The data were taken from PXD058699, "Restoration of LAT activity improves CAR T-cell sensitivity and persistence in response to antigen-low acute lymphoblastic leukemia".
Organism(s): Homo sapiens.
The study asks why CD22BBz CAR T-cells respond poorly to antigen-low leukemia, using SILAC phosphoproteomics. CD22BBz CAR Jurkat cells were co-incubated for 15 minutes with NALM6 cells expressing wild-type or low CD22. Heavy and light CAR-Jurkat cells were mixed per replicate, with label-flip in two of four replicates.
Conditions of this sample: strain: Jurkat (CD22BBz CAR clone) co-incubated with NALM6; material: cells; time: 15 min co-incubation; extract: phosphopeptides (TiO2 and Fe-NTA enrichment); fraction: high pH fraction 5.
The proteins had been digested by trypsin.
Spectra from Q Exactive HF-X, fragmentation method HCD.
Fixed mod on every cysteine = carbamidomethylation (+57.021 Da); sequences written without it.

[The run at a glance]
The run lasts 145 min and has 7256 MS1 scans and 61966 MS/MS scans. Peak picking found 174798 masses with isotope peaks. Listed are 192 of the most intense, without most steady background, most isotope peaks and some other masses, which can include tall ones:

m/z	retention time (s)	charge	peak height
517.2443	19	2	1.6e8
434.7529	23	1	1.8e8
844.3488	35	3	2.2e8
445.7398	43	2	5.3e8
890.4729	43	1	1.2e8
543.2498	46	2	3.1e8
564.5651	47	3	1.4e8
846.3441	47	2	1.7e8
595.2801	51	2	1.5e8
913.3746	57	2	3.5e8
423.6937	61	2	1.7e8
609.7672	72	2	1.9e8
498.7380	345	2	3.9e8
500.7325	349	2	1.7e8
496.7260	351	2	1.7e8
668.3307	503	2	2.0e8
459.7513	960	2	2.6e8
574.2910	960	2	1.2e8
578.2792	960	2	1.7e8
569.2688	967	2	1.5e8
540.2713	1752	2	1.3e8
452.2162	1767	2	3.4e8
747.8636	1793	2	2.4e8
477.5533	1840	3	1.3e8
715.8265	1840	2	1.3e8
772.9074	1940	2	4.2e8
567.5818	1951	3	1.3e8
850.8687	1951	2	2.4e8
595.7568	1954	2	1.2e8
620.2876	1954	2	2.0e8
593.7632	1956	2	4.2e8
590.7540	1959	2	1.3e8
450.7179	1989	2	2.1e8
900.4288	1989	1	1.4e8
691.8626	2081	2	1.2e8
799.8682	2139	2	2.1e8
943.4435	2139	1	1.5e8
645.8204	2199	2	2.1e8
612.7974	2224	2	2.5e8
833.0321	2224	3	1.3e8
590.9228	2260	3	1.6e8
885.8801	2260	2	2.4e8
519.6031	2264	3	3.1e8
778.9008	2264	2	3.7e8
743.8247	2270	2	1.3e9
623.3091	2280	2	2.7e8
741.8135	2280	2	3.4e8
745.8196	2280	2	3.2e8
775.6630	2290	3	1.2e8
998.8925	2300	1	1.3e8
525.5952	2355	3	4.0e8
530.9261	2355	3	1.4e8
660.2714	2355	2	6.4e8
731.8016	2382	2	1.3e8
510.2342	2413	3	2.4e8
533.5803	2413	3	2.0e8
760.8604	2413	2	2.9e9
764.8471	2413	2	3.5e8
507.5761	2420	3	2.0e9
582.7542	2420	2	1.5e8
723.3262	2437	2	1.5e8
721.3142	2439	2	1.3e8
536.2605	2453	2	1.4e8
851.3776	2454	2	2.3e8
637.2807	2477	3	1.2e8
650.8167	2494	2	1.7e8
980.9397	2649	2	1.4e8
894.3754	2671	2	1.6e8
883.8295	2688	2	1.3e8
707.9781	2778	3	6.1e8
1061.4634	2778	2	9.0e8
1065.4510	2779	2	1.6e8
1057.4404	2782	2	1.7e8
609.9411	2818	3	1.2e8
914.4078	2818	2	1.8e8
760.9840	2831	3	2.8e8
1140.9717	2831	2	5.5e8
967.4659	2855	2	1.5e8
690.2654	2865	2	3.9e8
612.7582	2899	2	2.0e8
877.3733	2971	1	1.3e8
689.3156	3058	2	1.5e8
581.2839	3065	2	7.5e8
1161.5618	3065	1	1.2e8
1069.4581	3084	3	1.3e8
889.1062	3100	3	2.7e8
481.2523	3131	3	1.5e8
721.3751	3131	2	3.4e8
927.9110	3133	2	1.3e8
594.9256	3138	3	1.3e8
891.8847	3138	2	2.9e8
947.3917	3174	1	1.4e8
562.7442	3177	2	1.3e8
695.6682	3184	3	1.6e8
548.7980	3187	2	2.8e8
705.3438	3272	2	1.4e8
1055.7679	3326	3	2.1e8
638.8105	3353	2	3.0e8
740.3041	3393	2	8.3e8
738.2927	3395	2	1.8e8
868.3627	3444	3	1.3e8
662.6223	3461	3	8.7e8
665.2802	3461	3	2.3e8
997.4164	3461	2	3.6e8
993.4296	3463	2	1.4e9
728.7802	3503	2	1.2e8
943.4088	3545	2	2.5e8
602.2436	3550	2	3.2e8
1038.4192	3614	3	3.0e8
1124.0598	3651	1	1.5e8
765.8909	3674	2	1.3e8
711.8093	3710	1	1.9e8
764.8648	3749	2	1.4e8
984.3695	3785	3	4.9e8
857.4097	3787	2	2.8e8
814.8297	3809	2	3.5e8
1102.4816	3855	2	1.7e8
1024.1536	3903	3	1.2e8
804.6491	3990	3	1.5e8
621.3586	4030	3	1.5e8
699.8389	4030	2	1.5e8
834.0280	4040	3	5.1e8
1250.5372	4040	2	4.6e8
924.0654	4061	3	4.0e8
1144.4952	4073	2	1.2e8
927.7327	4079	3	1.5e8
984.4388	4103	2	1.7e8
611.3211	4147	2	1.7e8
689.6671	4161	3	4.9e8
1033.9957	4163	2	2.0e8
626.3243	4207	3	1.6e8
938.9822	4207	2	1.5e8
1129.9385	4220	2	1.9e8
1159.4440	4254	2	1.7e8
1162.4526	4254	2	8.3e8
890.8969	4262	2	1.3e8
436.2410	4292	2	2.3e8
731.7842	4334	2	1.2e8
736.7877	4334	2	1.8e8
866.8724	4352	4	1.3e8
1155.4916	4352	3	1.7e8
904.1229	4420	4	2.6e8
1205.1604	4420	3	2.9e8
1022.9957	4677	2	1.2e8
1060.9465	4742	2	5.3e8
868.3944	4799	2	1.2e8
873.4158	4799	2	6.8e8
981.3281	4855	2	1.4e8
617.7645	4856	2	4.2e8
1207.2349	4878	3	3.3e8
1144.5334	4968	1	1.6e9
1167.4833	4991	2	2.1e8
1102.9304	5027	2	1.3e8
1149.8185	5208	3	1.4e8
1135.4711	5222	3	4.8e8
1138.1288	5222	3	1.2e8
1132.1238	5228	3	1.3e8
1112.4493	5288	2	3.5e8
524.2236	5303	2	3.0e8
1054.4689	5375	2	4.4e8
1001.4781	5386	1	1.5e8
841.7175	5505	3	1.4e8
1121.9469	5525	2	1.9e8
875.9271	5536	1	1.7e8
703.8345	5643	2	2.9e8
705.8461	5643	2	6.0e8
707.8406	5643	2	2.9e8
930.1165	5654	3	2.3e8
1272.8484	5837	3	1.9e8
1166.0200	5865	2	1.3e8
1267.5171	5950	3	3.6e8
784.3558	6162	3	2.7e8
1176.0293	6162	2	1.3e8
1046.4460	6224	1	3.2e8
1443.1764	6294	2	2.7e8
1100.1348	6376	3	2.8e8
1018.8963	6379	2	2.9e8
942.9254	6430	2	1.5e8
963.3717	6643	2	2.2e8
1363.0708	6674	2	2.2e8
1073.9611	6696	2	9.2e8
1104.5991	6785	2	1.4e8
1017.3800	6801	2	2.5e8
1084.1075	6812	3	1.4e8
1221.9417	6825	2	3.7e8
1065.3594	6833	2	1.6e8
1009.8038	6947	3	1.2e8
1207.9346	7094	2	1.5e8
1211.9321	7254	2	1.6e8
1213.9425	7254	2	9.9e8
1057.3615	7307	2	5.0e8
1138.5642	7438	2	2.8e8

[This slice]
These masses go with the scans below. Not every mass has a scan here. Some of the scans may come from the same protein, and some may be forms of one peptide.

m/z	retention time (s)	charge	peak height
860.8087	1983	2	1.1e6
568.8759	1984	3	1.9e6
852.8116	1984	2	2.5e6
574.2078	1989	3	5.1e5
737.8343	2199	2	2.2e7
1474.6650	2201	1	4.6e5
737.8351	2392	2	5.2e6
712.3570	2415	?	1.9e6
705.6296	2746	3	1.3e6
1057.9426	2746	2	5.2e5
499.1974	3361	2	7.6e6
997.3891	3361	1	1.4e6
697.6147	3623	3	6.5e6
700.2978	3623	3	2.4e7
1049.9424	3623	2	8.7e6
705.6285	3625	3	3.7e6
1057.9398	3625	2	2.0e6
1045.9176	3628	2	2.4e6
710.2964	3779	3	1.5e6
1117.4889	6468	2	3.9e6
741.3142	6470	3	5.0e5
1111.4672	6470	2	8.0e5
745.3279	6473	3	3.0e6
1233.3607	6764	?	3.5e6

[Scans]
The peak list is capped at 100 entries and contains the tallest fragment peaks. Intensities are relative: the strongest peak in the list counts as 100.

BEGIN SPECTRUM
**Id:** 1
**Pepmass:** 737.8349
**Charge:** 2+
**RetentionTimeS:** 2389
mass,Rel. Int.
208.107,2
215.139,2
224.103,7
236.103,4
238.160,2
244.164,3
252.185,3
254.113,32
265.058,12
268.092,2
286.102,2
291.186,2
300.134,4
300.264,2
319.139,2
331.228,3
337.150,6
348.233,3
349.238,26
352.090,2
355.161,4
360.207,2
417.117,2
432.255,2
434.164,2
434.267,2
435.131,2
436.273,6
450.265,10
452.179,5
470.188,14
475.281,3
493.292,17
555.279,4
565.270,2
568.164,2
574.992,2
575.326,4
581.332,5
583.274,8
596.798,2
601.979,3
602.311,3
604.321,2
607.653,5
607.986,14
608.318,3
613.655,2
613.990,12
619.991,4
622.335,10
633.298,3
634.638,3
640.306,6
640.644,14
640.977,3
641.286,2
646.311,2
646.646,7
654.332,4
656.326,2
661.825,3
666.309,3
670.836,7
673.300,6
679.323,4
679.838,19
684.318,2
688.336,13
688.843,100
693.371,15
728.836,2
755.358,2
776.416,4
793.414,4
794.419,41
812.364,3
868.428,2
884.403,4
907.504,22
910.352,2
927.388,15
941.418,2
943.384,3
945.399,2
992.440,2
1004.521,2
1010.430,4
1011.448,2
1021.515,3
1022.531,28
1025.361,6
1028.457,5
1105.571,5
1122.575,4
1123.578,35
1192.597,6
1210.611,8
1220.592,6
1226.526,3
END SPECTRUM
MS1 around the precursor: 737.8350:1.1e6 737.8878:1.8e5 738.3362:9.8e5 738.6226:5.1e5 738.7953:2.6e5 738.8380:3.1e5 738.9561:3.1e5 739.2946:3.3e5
Matched peaks:
215.139  int. IT
252.185  y2
254.113  b3-H3PO4
265.058  b2
331.228  y3-H2O
349.238  y3
352.090  b3
355.161  b4-H3PO4
435.131  b4-H2O
436.273  y4
470.188  b5-H3PO4
475.281  y5-H2O
493.292  y5
568.164  b5
583.274  b6-H3PO4
596.798  y12-H2O^2
604.321  y6-H2O
622.335  y6
654.332  y13^2
684.318  b7-H3PO4
688.843  precursor-H3PO4^2
693.371  y7
755.358  b8-H3PO4
776.416  y8-H2O
794.419  y8
884.403  b9-H3PO4
907.504  y9
941.418  b10-H3PO4
1004.521  y10-H2O
1022.531  y10
1028.457  b11-H3PO4
1105.571  y11-H2O
1123.578  y11
1192.597  y12-H2O
1210.611  y12
Potential peptides:
1) S(ph)PSTDITAEGSPTK(+4)	secure

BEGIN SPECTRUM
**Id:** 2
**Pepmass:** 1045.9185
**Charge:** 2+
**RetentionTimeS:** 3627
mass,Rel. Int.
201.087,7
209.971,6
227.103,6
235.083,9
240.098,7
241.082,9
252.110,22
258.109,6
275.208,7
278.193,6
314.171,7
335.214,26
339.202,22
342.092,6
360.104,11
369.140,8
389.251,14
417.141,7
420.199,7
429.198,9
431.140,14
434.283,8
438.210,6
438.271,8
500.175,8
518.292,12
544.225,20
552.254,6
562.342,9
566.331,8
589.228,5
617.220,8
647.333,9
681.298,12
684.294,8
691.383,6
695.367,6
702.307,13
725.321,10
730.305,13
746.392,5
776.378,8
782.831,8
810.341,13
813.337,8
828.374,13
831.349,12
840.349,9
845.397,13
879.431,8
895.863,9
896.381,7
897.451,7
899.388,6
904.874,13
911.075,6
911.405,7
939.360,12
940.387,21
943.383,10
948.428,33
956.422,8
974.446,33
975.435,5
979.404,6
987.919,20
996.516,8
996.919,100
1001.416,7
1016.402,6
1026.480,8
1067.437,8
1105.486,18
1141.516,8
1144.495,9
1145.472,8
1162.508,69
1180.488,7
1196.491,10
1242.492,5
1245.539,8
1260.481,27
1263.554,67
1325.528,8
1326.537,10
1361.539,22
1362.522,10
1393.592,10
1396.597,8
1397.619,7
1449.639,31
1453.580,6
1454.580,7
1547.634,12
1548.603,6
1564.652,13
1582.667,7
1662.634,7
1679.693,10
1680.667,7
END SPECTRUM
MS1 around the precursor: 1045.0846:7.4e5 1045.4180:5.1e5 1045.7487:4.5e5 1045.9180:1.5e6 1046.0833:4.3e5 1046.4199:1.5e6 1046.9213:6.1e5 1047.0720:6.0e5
Matched peaks:
201.087  int. AE
275.208  y2
314.171  b3
342.092  int. EDD-H2O
360.104  int. EDD
389.251  y3
417.141  int. DDW
429.198  b4
431.140  int. AEDD
518.292  y4
544.225  b5
647.333  y5
702.307  a6
725.321  y12-H3PO4^2
730.305  b6
776.378  y6
782.831  y13-H3PO4^2
813.337  b7-H2O
831.349  b7
840.349  y14-H3PO4^2
845.397  y7-H3PO4
904.874  y15-H3PO4^2
940.387  y16-H3PO4^2
943.383  y7
974.446  y8-H3PO4
996.919  precursor-H3PO4^2
1105.486  y9-H3PO4
1162.508  y10-H3PO4
1260.481  y10
1263.554  y11-H3PO4
1361.539  y11
1449.639  y12-H3PO4
1564.652  y13-H3PO4
1662.634  y13
1679.693  y14-H3PO4
Potential peptides:
1) LAEDDWTGMES(ph)EEENKK	secure

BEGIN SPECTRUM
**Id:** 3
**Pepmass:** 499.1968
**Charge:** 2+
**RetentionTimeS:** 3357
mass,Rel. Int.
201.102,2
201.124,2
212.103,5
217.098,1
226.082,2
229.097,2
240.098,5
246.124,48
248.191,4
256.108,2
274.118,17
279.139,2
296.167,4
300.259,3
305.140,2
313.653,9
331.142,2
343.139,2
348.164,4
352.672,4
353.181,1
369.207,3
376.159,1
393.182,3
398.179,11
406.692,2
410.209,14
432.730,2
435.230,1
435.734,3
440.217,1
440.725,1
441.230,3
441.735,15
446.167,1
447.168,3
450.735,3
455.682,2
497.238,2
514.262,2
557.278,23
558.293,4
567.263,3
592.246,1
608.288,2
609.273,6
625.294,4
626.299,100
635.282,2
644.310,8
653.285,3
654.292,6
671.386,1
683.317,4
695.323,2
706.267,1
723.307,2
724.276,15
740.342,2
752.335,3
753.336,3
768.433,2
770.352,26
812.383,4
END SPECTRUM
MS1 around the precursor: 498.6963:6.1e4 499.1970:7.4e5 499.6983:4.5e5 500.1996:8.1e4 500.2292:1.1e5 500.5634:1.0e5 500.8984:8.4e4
Matched peaks:
246.124  a2
256.108  b2-H2O
274.118  b2
279.139  y4^2
296.167  y2
313.653  y5-H3PO4^2
343.139  b3-H3PO4
393.182  y3-NH3
406.692  y6-H3PO4^2
410.209  y3
447.168  y6-NH3^2
455.682  y6^2
557.278  y4
626.299  y5-H3PO4
706.267  y5-H2O
724.276  y5
812.383  y6-H3PO4
Potential peptides:
1) SWS(ph)FNDR(+6)	secure

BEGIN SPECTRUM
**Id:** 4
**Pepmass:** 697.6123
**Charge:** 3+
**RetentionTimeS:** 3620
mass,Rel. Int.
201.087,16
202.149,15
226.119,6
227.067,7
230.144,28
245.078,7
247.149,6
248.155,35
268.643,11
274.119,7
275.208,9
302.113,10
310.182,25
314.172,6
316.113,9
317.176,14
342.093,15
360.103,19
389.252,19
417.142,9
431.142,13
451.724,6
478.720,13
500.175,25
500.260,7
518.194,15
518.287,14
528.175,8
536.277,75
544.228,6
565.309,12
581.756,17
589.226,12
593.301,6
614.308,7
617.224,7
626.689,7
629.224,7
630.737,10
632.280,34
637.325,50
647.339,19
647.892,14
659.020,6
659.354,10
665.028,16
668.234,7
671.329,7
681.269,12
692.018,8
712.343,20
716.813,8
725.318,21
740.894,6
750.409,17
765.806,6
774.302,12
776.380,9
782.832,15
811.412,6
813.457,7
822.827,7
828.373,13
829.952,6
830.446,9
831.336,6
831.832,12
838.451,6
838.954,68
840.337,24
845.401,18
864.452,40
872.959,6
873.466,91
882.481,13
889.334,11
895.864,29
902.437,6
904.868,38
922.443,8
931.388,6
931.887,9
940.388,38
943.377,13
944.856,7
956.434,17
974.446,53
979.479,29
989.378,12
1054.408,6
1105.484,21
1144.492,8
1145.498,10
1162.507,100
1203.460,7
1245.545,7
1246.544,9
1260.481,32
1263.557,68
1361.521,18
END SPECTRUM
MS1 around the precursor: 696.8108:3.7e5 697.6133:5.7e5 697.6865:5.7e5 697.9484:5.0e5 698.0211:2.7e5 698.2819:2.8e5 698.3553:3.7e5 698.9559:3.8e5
Same neutral mass as scan 2, at another charge and at about the same time. Recurring here: that scan's y2, y3, y4, y5, y6, y7, y10 and y11.
Matched peaks:
201.087  int. AE
227.067  int. ED-H2O
245.078  int. ED
274.119  int. DW-CO
275.208  y2
302.113  int. DW
314.172  b3
316.113  int. AED
342.093  int. EDD-H2O
360.103  int. EDD
389.252  y3
417.142  int. DDW
431.142  int. AEDD
518.287  y4
544.228  b5
581.756  y10-H3PO4^2
630.737  y10^2
632.280  y11-H3PO4^2
647.339  y5
681.269  y11^2
725.318  y12-H3PO4^2
765.806  y12-NH3^2
774.302  y12^2
776.380  y6
782.832  y13-H3PO4^2
822.827  y13-H2O^2
831.832  y13^2
840.337  y14-H3PO4^2
845.401  y7-H3PO4
889.334  y14^2
904.868  y15-H3PO4^2
940.388  y16-H3PO4^2
943.377  y7
944.856  y15-H2O^2
974.446  y8-H3PO4
989.378  y16^2
1054.408  y8-H2O
1105.484  y9-H3PO4
1162.507  y10-H3PO4
1203.460  y9
1260.481  y10
1263.557  y11-H3PO4
1361.521  y11
Potential peptides:
1) LAEDDWTGMES(ph)EEENKK	secure

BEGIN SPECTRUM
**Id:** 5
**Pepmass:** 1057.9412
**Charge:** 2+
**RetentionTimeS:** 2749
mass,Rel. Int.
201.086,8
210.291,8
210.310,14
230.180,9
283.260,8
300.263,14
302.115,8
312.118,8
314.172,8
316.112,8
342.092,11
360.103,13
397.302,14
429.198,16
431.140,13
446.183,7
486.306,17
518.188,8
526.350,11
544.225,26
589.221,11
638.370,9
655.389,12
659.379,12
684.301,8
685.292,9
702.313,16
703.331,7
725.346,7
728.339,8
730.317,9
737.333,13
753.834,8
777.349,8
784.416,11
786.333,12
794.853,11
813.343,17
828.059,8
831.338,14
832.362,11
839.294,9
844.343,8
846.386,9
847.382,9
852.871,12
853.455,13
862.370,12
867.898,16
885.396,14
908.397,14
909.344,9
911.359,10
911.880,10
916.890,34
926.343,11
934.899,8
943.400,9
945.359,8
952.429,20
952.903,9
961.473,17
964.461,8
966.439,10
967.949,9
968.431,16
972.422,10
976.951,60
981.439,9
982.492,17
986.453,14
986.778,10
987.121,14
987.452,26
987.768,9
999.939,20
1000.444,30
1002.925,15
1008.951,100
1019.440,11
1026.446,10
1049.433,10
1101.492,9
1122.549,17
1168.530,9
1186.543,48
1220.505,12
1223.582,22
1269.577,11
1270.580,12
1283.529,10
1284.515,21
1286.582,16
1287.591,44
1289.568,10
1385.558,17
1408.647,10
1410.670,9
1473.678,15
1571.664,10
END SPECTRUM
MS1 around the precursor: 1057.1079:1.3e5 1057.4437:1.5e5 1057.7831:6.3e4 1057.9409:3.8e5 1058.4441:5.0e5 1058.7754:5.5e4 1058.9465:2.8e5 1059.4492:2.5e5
Relative to scan 2, the neutral mass is about 24.05 Da heavier. The peaks in common include that scan's b3, b4, b5, b6 and b7. Moved by the same mass: scan 2's y10 to 1284.515, y11 to 1385.558.
Matched peaks:
283.260  y2
314.172  b3
316.112  int. AED
342.092  int. EDD-H2O
360.103  int. EDD
397.302  y3
429.198  b4
431.140  int. AEDD
518.188  int. DDWT
526.350  y4
544.225  b5
638.370  y5-NH3
655.389  y5
702.313  a6
730.317  b6
737.333  y12-H3PO4^2
784.416  y6
786.333  y12^2
794.853  y13-H3PO4^2
813.343  b7-H2O
831.338  b7
853.455  y7-H3PO4
916.890  y15-H3PO4^2
982.492  y8-H3PO4
1008.951  precursor-H3PO4^2
1049.433  precursor-NH3^2
1186.543  y10-H3PO4
1284.515  y10
1287.591  y11-H3PO4
1385.558  y11
1473.678  y12-H3PO4
1571.664  y12
Potential peptides:
1) LAEDDWTGM(ox)ES(ph)EEENK(+4)K(+4)	secure

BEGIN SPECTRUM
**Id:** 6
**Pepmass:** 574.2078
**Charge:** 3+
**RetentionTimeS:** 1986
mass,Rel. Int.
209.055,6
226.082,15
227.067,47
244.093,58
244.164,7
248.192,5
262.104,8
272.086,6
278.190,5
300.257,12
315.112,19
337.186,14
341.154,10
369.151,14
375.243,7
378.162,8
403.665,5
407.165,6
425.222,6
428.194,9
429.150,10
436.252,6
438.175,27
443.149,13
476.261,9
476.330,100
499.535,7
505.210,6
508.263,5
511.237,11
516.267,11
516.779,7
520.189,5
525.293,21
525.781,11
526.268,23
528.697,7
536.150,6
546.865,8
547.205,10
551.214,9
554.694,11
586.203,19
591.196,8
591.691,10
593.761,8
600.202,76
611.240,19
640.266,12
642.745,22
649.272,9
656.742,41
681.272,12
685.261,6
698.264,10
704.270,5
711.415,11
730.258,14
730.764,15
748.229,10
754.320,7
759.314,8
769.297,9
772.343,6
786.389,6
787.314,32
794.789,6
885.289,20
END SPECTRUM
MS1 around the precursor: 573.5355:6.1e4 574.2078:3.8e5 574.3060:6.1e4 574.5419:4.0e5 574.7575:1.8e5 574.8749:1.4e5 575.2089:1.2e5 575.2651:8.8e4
Matched peaks:
244.093  y2-H2O
262.104  y2
315.112  int. PGC
341.154  a4
369.151  b4
407.165  int. DHPG
428.194  int. PGCL
438.175  b5-H3PO4
443.149  b8^2
520.189  b10^2
536.150  b5
551.214  b11-H3PO4^2
591.196  b11-H2O^2
600.202  b11^2
656.742  b12^2
681.272  b13-H3PO4^2
704.270  int. PGCLM(ox)E
730.258  b13^2
730.764  b13^2+i
748.229  b7
787.314  b8-H3PO4
794.789  b14^2
885.289  b8
Potential peptides:
1) GSSHS(ph)PDHPGCLM(ox)EN	probable

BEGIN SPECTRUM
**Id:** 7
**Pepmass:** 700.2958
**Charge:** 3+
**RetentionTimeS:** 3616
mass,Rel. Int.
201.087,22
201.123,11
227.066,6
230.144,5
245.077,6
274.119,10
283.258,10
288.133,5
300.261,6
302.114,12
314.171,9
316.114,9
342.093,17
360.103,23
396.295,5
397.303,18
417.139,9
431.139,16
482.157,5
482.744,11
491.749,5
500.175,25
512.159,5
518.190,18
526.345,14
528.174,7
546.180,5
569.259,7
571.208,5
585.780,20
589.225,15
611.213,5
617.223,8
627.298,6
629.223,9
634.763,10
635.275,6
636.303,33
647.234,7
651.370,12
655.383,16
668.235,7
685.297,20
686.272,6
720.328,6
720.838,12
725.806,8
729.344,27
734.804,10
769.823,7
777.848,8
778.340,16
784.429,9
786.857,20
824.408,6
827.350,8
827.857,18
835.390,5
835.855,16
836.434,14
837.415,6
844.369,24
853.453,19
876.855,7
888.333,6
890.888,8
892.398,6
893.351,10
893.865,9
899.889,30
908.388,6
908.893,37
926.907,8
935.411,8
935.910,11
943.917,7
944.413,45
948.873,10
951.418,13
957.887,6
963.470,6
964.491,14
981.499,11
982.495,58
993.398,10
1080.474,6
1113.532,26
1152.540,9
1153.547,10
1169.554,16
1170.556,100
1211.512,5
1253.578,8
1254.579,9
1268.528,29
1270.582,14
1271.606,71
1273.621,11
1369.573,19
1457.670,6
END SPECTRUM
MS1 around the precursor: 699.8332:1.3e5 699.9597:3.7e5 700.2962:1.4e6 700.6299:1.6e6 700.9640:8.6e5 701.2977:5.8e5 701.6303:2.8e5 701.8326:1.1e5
Relative to scan 2, the neutral mass is about 8.04 Da heavier. Recurring here: scan 2's b3. Shifted by that mass: scan 2's y2 to 283.258, y3 to 397.303, y4 to 526.345, y5 to 655.383, y6 to 784.429.
Matched peaks:
201.087  int. AE
227.066  int. ED-H2O
245.077  int. ED
274.119  int. DW-CO
283.258  y2
288.133  int. WT
302.114  int. DW
314.171  b3
316.114  int. AED
342.093  int. EDD-H2O
360.103  int. EDD
397.303  y3
417.139  int. DDW
431.139  int. AEDD
491.749  y8-H3PO4^2
518.190  int. DDWT
526.345  y4
546.180  int. EDDW
585.780  y10-H3PO4^2
634.763  y10^2
636.303  y11-H3PO4^2
655.383  y5
685.297  y11^2
729.344  y12-H3PO4^2
769.823  y12-NH3^2
778.340  y12^2
784.429  y6
786.857  y13-H3PO4^2
827.350  y13-NH3^2
835.855  y13^2
844.369  y14-H3PO4^2
853.453  y7-H3PO4
893.351  y14^2
908.893  y15-H3PO4^2
944.413  y16-H3PO4^2
948.873  y15-H2O^2
951.418  y7
957.887  y15^2
982.495  y8-H3PO4
993.398  y16^2
1080.474  y8
1113.532  y9-H3PO4
1170.556  y10-H3PO4
1211.512  y9
1268.528  y10
1271.606  y11-H3PO4
1369.573  y11
1457.670  y12-H3PO4
Potential peptides:
1) LAEDDWTGMES(ph)EEENK(+4)K(+4)	secure

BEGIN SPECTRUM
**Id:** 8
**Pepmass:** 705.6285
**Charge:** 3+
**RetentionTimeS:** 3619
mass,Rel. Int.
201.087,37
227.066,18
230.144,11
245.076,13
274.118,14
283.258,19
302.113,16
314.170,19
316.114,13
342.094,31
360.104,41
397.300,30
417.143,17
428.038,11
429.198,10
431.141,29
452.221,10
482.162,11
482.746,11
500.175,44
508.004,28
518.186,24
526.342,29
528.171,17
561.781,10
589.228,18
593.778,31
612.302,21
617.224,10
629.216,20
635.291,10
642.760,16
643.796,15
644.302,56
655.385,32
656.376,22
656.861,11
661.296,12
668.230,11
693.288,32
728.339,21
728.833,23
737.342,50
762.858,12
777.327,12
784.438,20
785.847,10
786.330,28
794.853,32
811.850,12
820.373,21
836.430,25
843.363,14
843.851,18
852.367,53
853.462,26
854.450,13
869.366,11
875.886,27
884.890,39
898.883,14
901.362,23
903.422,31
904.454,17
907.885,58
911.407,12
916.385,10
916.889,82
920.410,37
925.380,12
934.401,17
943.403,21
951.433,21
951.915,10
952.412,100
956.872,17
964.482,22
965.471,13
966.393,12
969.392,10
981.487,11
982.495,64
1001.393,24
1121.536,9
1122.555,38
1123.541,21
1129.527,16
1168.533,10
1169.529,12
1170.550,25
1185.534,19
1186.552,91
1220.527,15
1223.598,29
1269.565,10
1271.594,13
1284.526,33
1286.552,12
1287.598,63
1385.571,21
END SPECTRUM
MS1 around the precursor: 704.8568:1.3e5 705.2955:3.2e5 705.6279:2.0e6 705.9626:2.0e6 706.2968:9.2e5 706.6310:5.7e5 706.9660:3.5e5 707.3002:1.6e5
The same neutral mass as scan 5, in a different charge state, but 14 min later. Recurring here: scan 5's b4, y2, y3, y4, y5, y10, y11 and y12^2.
Matched peaks:
201.087  int. AE
227.066  int. ED-H2O
245.076  int. ED
274.118  int. DW-CO
283.258  y2
302.113  int. DW
314.170  b3
316.114  int. AED
342.094  int. EDD-H2O
360.104  int. EDD
397.300  y3
417.143  int. DDW
429.198  b4
431.141  int. AEDD
518.186  int. DDWT
526.342  y4
593.778  y10-H3PO4^2
642.760  y10^2
644.302  y11-H3PO4^2
655.385  y5
661.296  y11-CH4SO^2
693.288  y11^2
737.342  y12-H3PO4^2
777.327  y12-H2O^2
784.438  y6
786.330  y12^2
794.853  y13-H3PO4^2
843.851  y13^2
852.367  y14-H3PO4^2
901.362  y14^2
916.889  y15-H3PO4^2
934.401  y7-NH3
951.433  y7
952.412  y16-H3PO4^2
956.872  y15-H2O^2
969.392  y16-CH4SO^2
982.495  y8-H3PO4
1001.393  y16^2
1129.527  y9-H3PO4
1186.552  y10-H3PO4
1220.527  y10-CH4SO
1284.526  y10
1287.598  y11-H3PO4
1385.571  y11
Potential peptides:
1) LAEDDWTGM(ox)ES(ph)EEENK(+4)K(+4)	secure

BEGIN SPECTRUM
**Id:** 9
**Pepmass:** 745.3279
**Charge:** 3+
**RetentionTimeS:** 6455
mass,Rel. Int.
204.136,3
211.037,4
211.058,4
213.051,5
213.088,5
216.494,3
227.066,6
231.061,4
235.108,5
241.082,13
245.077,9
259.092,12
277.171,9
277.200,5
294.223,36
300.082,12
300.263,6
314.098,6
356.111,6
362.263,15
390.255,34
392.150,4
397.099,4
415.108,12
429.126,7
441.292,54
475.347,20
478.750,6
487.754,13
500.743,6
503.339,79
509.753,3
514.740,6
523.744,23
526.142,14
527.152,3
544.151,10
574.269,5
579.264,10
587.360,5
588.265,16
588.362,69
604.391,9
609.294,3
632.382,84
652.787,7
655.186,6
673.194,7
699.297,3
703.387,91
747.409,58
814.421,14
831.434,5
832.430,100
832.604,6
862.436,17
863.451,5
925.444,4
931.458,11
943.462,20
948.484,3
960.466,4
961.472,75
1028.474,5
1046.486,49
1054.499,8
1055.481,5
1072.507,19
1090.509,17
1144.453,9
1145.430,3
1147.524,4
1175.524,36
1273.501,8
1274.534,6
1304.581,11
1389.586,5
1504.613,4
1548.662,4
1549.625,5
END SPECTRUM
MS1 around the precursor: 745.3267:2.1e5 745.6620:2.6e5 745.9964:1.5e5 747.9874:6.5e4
Matched peaks:
227.066  int. ED-H2O
231.061  int. DD
241.082  int. EE-H2O
245.077  int. ED
259.092  int. EE
277.171  b2
277.200  y2-NH3
294.223  y2
362.263  a3
390.255  b3
441.292  y3
475.347  a4
503.339  b4
523.744  b9-H3PO4^2
588.265  b10-H3PO4^2
588.362  y4
604.391  a5
632.382  b5
652.787  b11-H3PO4^2
703.387  y5
747.409  b6
814.421  y6-H2O
832.430  y6
862.436  b7
931.458  b8-H3PO4
943.462  y7-H2O
961.472  y7
1046.486  b9-H3PO4
1072.507  y8-H2O
1090.509  y8
1144.453  b9
1175.524  b10-H3PO4
1273.501  b10
1304.581  b11-H3PO4
1389.586  y11-H3PO4
1504.613  y12-H3PO4
Potential peptides:
1) R(+6)NLLEDDS(ph)DEEEDFFLR(+6)	secure

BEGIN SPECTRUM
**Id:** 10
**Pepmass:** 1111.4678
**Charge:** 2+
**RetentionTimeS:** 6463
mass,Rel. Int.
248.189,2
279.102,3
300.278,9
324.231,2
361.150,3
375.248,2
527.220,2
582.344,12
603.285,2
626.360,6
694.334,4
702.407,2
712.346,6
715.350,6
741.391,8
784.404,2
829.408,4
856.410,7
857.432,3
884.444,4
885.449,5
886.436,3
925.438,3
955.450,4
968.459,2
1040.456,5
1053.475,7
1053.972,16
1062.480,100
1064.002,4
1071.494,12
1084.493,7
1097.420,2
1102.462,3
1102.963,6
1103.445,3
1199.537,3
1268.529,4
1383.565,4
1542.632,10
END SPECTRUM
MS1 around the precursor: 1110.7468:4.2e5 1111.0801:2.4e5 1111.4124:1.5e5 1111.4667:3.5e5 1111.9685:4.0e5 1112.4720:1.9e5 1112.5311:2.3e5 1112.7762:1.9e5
Matched peaks:
582.344  y4
626.360  b5
741.391  b6
856.410  b7
925.438  b8-H3PO4
955.450  y7
1040.456  b9-H3PO4
1062.480  precursor-H3PO4^2
1084.493  y8
1102.462  precursor-H2O^2
1102.963  precursor-NH3^2
1199.537  y9
1268.529  y10-H3PO4
1383.565  y11-H3PO4
1542.632  b13-H3PO4
Potential peptides:
1) RNLLEDDS(ph)DEEEDFFLR	probable

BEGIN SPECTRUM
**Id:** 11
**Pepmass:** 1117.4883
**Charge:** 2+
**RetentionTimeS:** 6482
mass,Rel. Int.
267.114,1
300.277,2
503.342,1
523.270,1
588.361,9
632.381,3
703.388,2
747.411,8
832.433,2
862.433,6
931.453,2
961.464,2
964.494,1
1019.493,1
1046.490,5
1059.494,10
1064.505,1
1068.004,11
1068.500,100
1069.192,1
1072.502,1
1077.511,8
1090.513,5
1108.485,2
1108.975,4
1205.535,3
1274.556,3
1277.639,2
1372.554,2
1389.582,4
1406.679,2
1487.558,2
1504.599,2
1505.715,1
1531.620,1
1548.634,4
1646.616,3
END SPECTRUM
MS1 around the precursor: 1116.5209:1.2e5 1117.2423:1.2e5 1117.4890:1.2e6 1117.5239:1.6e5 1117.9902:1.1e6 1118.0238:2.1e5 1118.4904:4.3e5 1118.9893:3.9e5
The same neutral mass as scan 9, at another charge and at about the same time. Shared peaks include that scan's b5, b6, b7, y4, y5, y6, y7 and y8.
Matched peaks:
503.342  b4
588.361  y4
632.381  b5
703.388  y5
747.411  b6
832.433  y6
862.433  b7
931.453  b8-H3PO4
961.464  y7
1046.490  b9-H3PO4
1068.500  precursor-H3PO4^2
1072.502  y8-H2O
1090.513  y8
1108.485  precursor-H2O^2
1108.975  precursor-NH3^2
1205.535  y9
1274.556  y10-H3PO4
1372.554  y10
1389.582  y11-H3PO4
1487.558  y11
1504.599  y12-H3PO4
1548.634  b13-H3PO4
1646.616  b13
Potential peptides:
1) R(+6)NLLEDDS(ph)DEEEDFFLR(+6)	secure

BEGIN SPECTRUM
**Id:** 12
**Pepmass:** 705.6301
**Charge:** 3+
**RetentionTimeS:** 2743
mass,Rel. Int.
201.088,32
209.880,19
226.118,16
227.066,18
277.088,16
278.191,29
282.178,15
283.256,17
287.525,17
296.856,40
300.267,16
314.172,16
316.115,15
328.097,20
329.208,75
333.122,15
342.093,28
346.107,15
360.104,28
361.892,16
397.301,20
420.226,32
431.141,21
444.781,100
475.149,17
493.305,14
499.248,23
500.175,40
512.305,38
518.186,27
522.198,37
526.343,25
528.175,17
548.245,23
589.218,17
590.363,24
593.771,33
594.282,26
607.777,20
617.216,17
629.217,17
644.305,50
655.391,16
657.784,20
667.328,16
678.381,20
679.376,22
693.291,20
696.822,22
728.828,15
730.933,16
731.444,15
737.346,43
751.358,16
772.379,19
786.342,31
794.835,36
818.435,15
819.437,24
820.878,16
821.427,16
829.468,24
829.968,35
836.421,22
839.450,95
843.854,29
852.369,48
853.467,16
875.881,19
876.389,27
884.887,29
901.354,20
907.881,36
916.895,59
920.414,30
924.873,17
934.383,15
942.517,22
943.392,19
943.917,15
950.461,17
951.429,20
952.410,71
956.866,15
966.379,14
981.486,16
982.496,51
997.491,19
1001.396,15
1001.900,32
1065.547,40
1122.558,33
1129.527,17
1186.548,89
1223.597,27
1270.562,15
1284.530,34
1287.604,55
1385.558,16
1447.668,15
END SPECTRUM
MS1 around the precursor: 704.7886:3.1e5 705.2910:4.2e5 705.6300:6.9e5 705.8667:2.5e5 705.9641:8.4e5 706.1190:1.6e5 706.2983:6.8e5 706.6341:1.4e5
The same neutral mass as scan 5, at another charge and at about the same time. The peaks in common include scan 5's b3, y2, y3, y4, y5, y10, y11 and y12^2.
Matched peaks:
283.256  y2
314.172  b3
316.115  int. AED
342.093  int. EDD-H2O
360.104  int. EDD
397.301  y3
431.141  int. AEDD
518.186  int. DDWT
526.343  y4
593.771  y10-H3PO4^2
644.305  y11-H3PO4^2
655.391  y5
693.291  y11^2
737.346  y12-H3PO4^2
786.342  y12^2
843.854  y13^2
852.369  y14-H3PO4^2
901.354  y14^2
916.895  y15-H3PO4^2
951.429  y7
952.410  y16-H3PO4^2
956.866  y15-H2O^2
982.496  y8-H3PO4
1001.396  y16^2
1001.900  y16^2+i
1129.527  y9-H3PO4
1186.548  y10-H3PO4
1284.530  y10
1287.604  y11-H3PO4
1385.558  y11
Potential peptides:
1) LAEDDWTGM(ox)ES(ph)EEENK(+4)K(+4)	secure

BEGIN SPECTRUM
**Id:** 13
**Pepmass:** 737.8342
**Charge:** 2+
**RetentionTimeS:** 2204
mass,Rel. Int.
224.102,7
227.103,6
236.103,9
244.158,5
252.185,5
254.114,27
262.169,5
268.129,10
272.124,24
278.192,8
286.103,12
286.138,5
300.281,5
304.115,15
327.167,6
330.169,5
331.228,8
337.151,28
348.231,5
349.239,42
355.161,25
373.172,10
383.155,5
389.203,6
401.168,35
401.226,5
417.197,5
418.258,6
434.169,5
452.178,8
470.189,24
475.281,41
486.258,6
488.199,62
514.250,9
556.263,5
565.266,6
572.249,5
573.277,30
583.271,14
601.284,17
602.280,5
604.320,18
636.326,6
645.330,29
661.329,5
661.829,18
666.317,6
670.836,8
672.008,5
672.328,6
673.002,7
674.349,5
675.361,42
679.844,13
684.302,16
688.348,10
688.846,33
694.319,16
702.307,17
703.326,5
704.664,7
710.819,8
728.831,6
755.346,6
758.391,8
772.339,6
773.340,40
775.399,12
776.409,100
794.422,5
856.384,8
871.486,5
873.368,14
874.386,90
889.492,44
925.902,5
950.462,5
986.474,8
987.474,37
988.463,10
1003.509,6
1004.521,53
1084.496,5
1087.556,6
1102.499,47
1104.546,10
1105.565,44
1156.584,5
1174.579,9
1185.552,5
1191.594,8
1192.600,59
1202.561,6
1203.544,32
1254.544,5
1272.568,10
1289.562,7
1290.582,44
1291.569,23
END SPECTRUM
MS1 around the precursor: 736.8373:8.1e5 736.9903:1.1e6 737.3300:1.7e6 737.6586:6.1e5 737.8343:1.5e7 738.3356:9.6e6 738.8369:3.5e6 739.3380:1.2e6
Matched peaks:
252.185  y2
254.114  b3-H2O
268.129  int. PST-H2O
272.124  b3
286.103  int. STD-H2O
286.138  int. PST
304.115  int. STD
330.169  int. TDI
331.228  y3-H2O
349.239  y3
355.161  b4-H2O
373.172  b4
401.168  int. PSTD
417.197  int. STDI
418.258  y4-H3PO4
470.189  b5-H2O
475.281  y5-H3PO4
488.199  b5
514.250  int. PSTDI
583.271  b6-H2O
601.284  b6
602.280  y11^2
604.320  y6-H3PO4
645.330  y13-H3PO4^2
675.361  y7-H3PO4
688.846  precursor-H3PO4^2
694.319  y13^2
702.307  y6
728.831  precursor-H2O^2
773.340  y7
776.409  y8-H3PO4
856.384  y8-H2O
874.386  y8
889.492  y9-H3PO4
987.474  y9
1004.521  y10-H3PO4
1084.496  y10-H2O
1102.499  y10
1105.565  y11-H3PO4
1192.600  y12-H3PO4
1203.544  y11
1272.568  y12-H2O
1290.582  y12
Potential peptides:
1) SPSTDITAEGS(ph)PTK(+4)	secure

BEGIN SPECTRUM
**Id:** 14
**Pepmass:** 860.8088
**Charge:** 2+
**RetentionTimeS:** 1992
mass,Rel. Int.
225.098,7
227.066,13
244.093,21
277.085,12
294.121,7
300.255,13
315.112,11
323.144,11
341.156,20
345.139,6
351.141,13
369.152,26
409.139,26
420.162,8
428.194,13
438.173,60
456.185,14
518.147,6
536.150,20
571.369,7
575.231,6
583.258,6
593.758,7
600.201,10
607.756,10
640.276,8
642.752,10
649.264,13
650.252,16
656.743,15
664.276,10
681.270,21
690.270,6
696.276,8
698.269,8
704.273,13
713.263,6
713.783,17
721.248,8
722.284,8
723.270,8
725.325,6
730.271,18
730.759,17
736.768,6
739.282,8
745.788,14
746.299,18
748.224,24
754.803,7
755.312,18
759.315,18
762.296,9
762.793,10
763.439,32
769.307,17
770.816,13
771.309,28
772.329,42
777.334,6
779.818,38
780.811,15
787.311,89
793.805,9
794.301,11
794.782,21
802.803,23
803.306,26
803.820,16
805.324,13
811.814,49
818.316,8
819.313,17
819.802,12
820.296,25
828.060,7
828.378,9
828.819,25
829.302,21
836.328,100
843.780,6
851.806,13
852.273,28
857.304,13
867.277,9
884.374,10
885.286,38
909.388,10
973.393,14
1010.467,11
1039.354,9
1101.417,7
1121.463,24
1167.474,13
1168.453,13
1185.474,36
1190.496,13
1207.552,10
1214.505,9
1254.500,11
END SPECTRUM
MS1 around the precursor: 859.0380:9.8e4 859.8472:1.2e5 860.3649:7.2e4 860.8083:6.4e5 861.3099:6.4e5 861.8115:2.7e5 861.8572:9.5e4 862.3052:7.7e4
Same neutral mass as scan 6, at another charge and at about the same time. The peaks in common include scan 6's b4, b5, b7, b8, b11^2, b12^2 and b14^2.
Matched peaks:
225.098  int. SH
244.093  y2-H2O
277.085  int. M(ox)E
315.112  int. PGC
341.156  a4
345.139  y3-CH4SO
351.141  b4-H2O
369.152  b4
409.139  y3
428.194  int. PGCL
438.173  b5-H3PO4
518.147  b5-H2O
536.150  b5
575.231  int. PGCLM(ox)
600.201  b11^2
607.756  b12-H3PO4^2
650.252  b7-H3PO4
656.743  b12^2
681.270  b13-H3PO4^2
696.276  y12-H3PO4^2
704.273  int. PGCLM(ox)E
721.248  b13-H2O^2
739.282  y6
745.788  b14-H3PO4^2
748.224  b7
772.329  y7-CH4SO
787.311  b8-H3PO4
794.782  b14^2
811.814  precursor-H3PO4^2
818.316  y7-H2O
836.328  y7
851.806  precursor-H2O^2
867.277  b8-H2O
884.374  b9-H3PO4
885.286  b8
909.388  y8-CH4SO
973.393  y8
1039.354  b10
1101.417  b11-H3PO4
1121.463  y10-CH4SO
1168.453  y10-NH3
1185.474  y10
1214.505  b12-H3PO4
1254.500  y11-H3PO4
Potential peptides:
1) GSSHS(ph)PDHPGCLM(ox)EN	secure

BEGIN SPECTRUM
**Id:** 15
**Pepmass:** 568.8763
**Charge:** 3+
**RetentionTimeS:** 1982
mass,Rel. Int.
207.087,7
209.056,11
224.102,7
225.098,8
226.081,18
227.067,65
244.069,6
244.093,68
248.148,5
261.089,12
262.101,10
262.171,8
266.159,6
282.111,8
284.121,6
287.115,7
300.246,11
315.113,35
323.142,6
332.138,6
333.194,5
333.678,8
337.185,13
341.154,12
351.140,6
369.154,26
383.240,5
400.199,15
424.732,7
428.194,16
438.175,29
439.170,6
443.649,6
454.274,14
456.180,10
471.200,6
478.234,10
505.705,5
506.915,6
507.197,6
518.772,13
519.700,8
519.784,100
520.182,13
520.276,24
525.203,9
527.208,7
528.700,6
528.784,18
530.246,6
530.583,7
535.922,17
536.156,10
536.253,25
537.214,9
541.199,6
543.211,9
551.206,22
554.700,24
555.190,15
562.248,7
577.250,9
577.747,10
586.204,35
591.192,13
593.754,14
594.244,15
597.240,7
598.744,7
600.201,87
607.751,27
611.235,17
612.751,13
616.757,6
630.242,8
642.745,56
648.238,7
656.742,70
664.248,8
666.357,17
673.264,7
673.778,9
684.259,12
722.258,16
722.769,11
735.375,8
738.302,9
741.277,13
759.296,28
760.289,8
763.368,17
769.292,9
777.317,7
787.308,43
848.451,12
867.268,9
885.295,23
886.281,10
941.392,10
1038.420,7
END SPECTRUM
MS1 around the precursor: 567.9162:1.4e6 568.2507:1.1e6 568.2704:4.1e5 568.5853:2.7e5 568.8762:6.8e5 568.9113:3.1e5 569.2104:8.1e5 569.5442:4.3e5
Relative to scan 6, this peptide measures about 15.99 Da lighter. The peaks in common include that scan's b4, b5, b8, b10^2, b11^2, b12^2 and y2. Moved by the same mass, divided by the ion's charge: that scan's b13^2 to 722.258.
Matched peaks:
244.093  y2-H2O
262.101  y2
315.113  int. PGC
341.154  a4
351.140  b4-H2O
369.154  b4
428.194  int. PGCL
438.175  b5-H3PO4
471.200  b10-H3PO4^2
520.182  b10^2
536.156  b5
551.206  b11-H3PO4^2
591.192  b11-H2O^2
600.201  b11^2
607.751  b12-H3PO4^2
648.238  y5-H2O
656.742  b12^2
664.248  int. PDHPGC
673.264  b13-H3PO4^2
722.258  b13^2
787.308  b8-H3PO4
867.268  b8-H2O
885.295  b8
941.392  b10-H3PO4
Potential peptides:
1) GSSHS(ph)PDHPGCLMEN	probable

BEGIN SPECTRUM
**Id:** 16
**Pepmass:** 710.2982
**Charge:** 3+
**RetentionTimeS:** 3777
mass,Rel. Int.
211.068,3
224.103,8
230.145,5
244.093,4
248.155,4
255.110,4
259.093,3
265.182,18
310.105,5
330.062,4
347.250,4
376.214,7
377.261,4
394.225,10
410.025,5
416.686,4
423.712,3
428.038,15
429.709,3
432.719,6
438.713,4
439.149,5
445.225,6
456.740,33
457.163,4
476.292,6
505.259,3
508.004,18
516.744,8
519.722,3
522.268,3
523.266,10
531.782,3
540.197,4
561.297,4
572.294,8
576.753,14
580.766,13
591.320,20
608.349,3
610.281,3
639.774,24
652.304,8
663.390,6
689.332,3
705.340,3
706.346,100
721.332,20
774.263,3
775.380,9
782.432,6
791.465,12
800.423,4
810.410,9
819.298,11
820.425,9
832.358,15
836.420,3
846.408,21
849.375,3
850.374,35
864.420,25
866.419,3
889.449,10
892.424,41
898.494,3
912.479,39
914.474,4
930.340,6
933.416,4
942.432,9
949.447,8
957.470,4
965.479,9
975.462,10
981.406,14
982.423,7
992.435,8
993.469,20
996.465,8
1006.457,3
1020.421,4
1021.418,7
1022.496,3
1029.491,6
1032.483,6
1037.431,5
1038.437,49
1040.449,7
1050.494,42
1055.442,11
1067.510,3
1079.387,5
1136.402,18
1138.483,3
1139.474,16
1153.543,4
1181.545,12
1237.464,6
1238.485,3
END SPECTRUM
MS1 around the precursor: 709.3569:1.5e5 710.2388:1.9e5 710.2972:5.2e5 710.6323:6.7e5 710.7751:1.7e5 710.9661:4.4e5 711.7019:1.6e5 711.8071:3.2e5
Matched peaks:
244.093  int. EN
248.155  y2-NH3
259.093  int. EE
265.182  y2
347.250  b3
376.214  y3-H2O
394.225  y3
476.292  b4
505.259  y4-H2O
516.744  b9-H2O^2
519.722  y9-H3PO4^2
523.266  y4
540.197  y8^2
591.320  b5
652.304  y5
706.346  b6
721.332  y6-H3PO4
819.298  y6
850.374  y7-H3PO4
892.424  b7
930.340  y7-H2O
965.479  a8
975.462  b8-H2O
981.406  y8-H3PO4
993.469  b8
1022.496  a9
1032.483  b9-H2O
1038.437  y9-H3PO4
1050.494  b9
1079.387  y8
1136.402  y9
1139.474  y10-H3PO4
1153.543  a10
1181.545  b10
1237.464  y10
Potential peptides:
1) R(+6)LAEDDWTGMES(ph)EEENK(+4)	secure

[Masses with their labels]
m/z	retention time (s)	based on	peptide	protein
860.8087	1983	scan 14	GSSHS(ph)PDHPGCLM(ox)EN	SNUPN
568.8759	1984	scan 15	GSSHS(ph)PDHPGCLMEN	SNUPN
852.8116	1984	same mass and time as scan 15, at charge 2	GSSHS(ph)PDHPGCLMEN	SNUPN
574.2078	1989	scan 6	GSSHS(ph)PDHPGCLM(ox)EN	SNUPN
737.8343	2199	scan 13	SPSTDITAEGS(ph)PTK(+4)	KCNQ5
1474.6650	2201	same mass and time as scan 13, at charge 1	SPSTDITAEGS(ph)PTK(+4)	KCNQ5
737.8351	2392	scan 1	S(ph)PSTDITAEGSPTK(+4)	KCNQ5
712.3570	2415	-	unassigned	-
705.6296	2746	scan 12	LAEDDWTGM(ox)ES(ph)EEENK(+4)K(+4)	SNUPN
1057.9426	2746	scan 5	LAEDDWTGM(ox)ES(ph)EEENK(+4)K(+4)	SNUPN
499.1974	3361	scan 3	SWS(ph)FNDR(+6)	KCNQ5 (or a close relative)
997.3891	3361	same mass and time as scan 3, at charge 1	SWS(ph)FNDR(+6)	KCNQ5 (or a close relative)
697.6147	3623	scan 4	LAEDDWTGMES(ph)EEENKK	SNUPN
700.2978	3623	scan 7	LAEDDWTGMES(ph)EEENK(+4)K(+4)	SNUPN
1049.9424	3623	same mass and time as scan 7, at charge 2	LAEDDWTGMES(ph)EEENK(+4)K(+4)	SNUPN
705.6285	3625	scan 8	LAEDDWTGM(ox)ES(ph)EEENK(+4)K(+4)	SNUPN
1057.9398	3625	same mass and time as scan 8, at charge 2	LAEDDWTGM(ox)ES(ph)EEENK(+4)K(+4)	SNUPN
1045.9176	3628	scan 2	LAEDDWTGMES(ph)EEENKK	SNUPN
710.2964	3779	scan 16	R(+6)LAEDDWTGMES(ph)EEENK(+4)	SNUPN
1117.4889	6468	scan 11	R(+6)NLLEDDS(ph)DEEEDFFLR(+6)	VAMP4
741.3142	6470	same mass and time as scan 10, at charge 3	RNLLEDDS(ph)DEEEDFFLR	VAMP4
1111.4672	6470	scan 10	RNLLEDDS(ph)DEEEDFFLR	VAMP4
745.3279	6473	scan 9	R(+6)NLLEDDS(ph)DEEEDFFLR(+6)	VAMP4
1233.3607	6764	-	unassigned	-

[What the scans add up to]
- Scans 1, 3 and 13: 2 peptides of Potassium voltage-gated channel subfamily KQT member 5 (KCNQ5, Q9NR82). These scans cover residues 447-460 and 464-470 of its 932 residues. 1 of the peptides could also come from a close relative.
- Scans 2, 4, 5, 6, 7, 8, 12, 14, 15 and 16: 3 peptides of Snurportin-1 (SNUPN, O95149). These scans cover residues 64-81 and 346-360 of its 360 residues.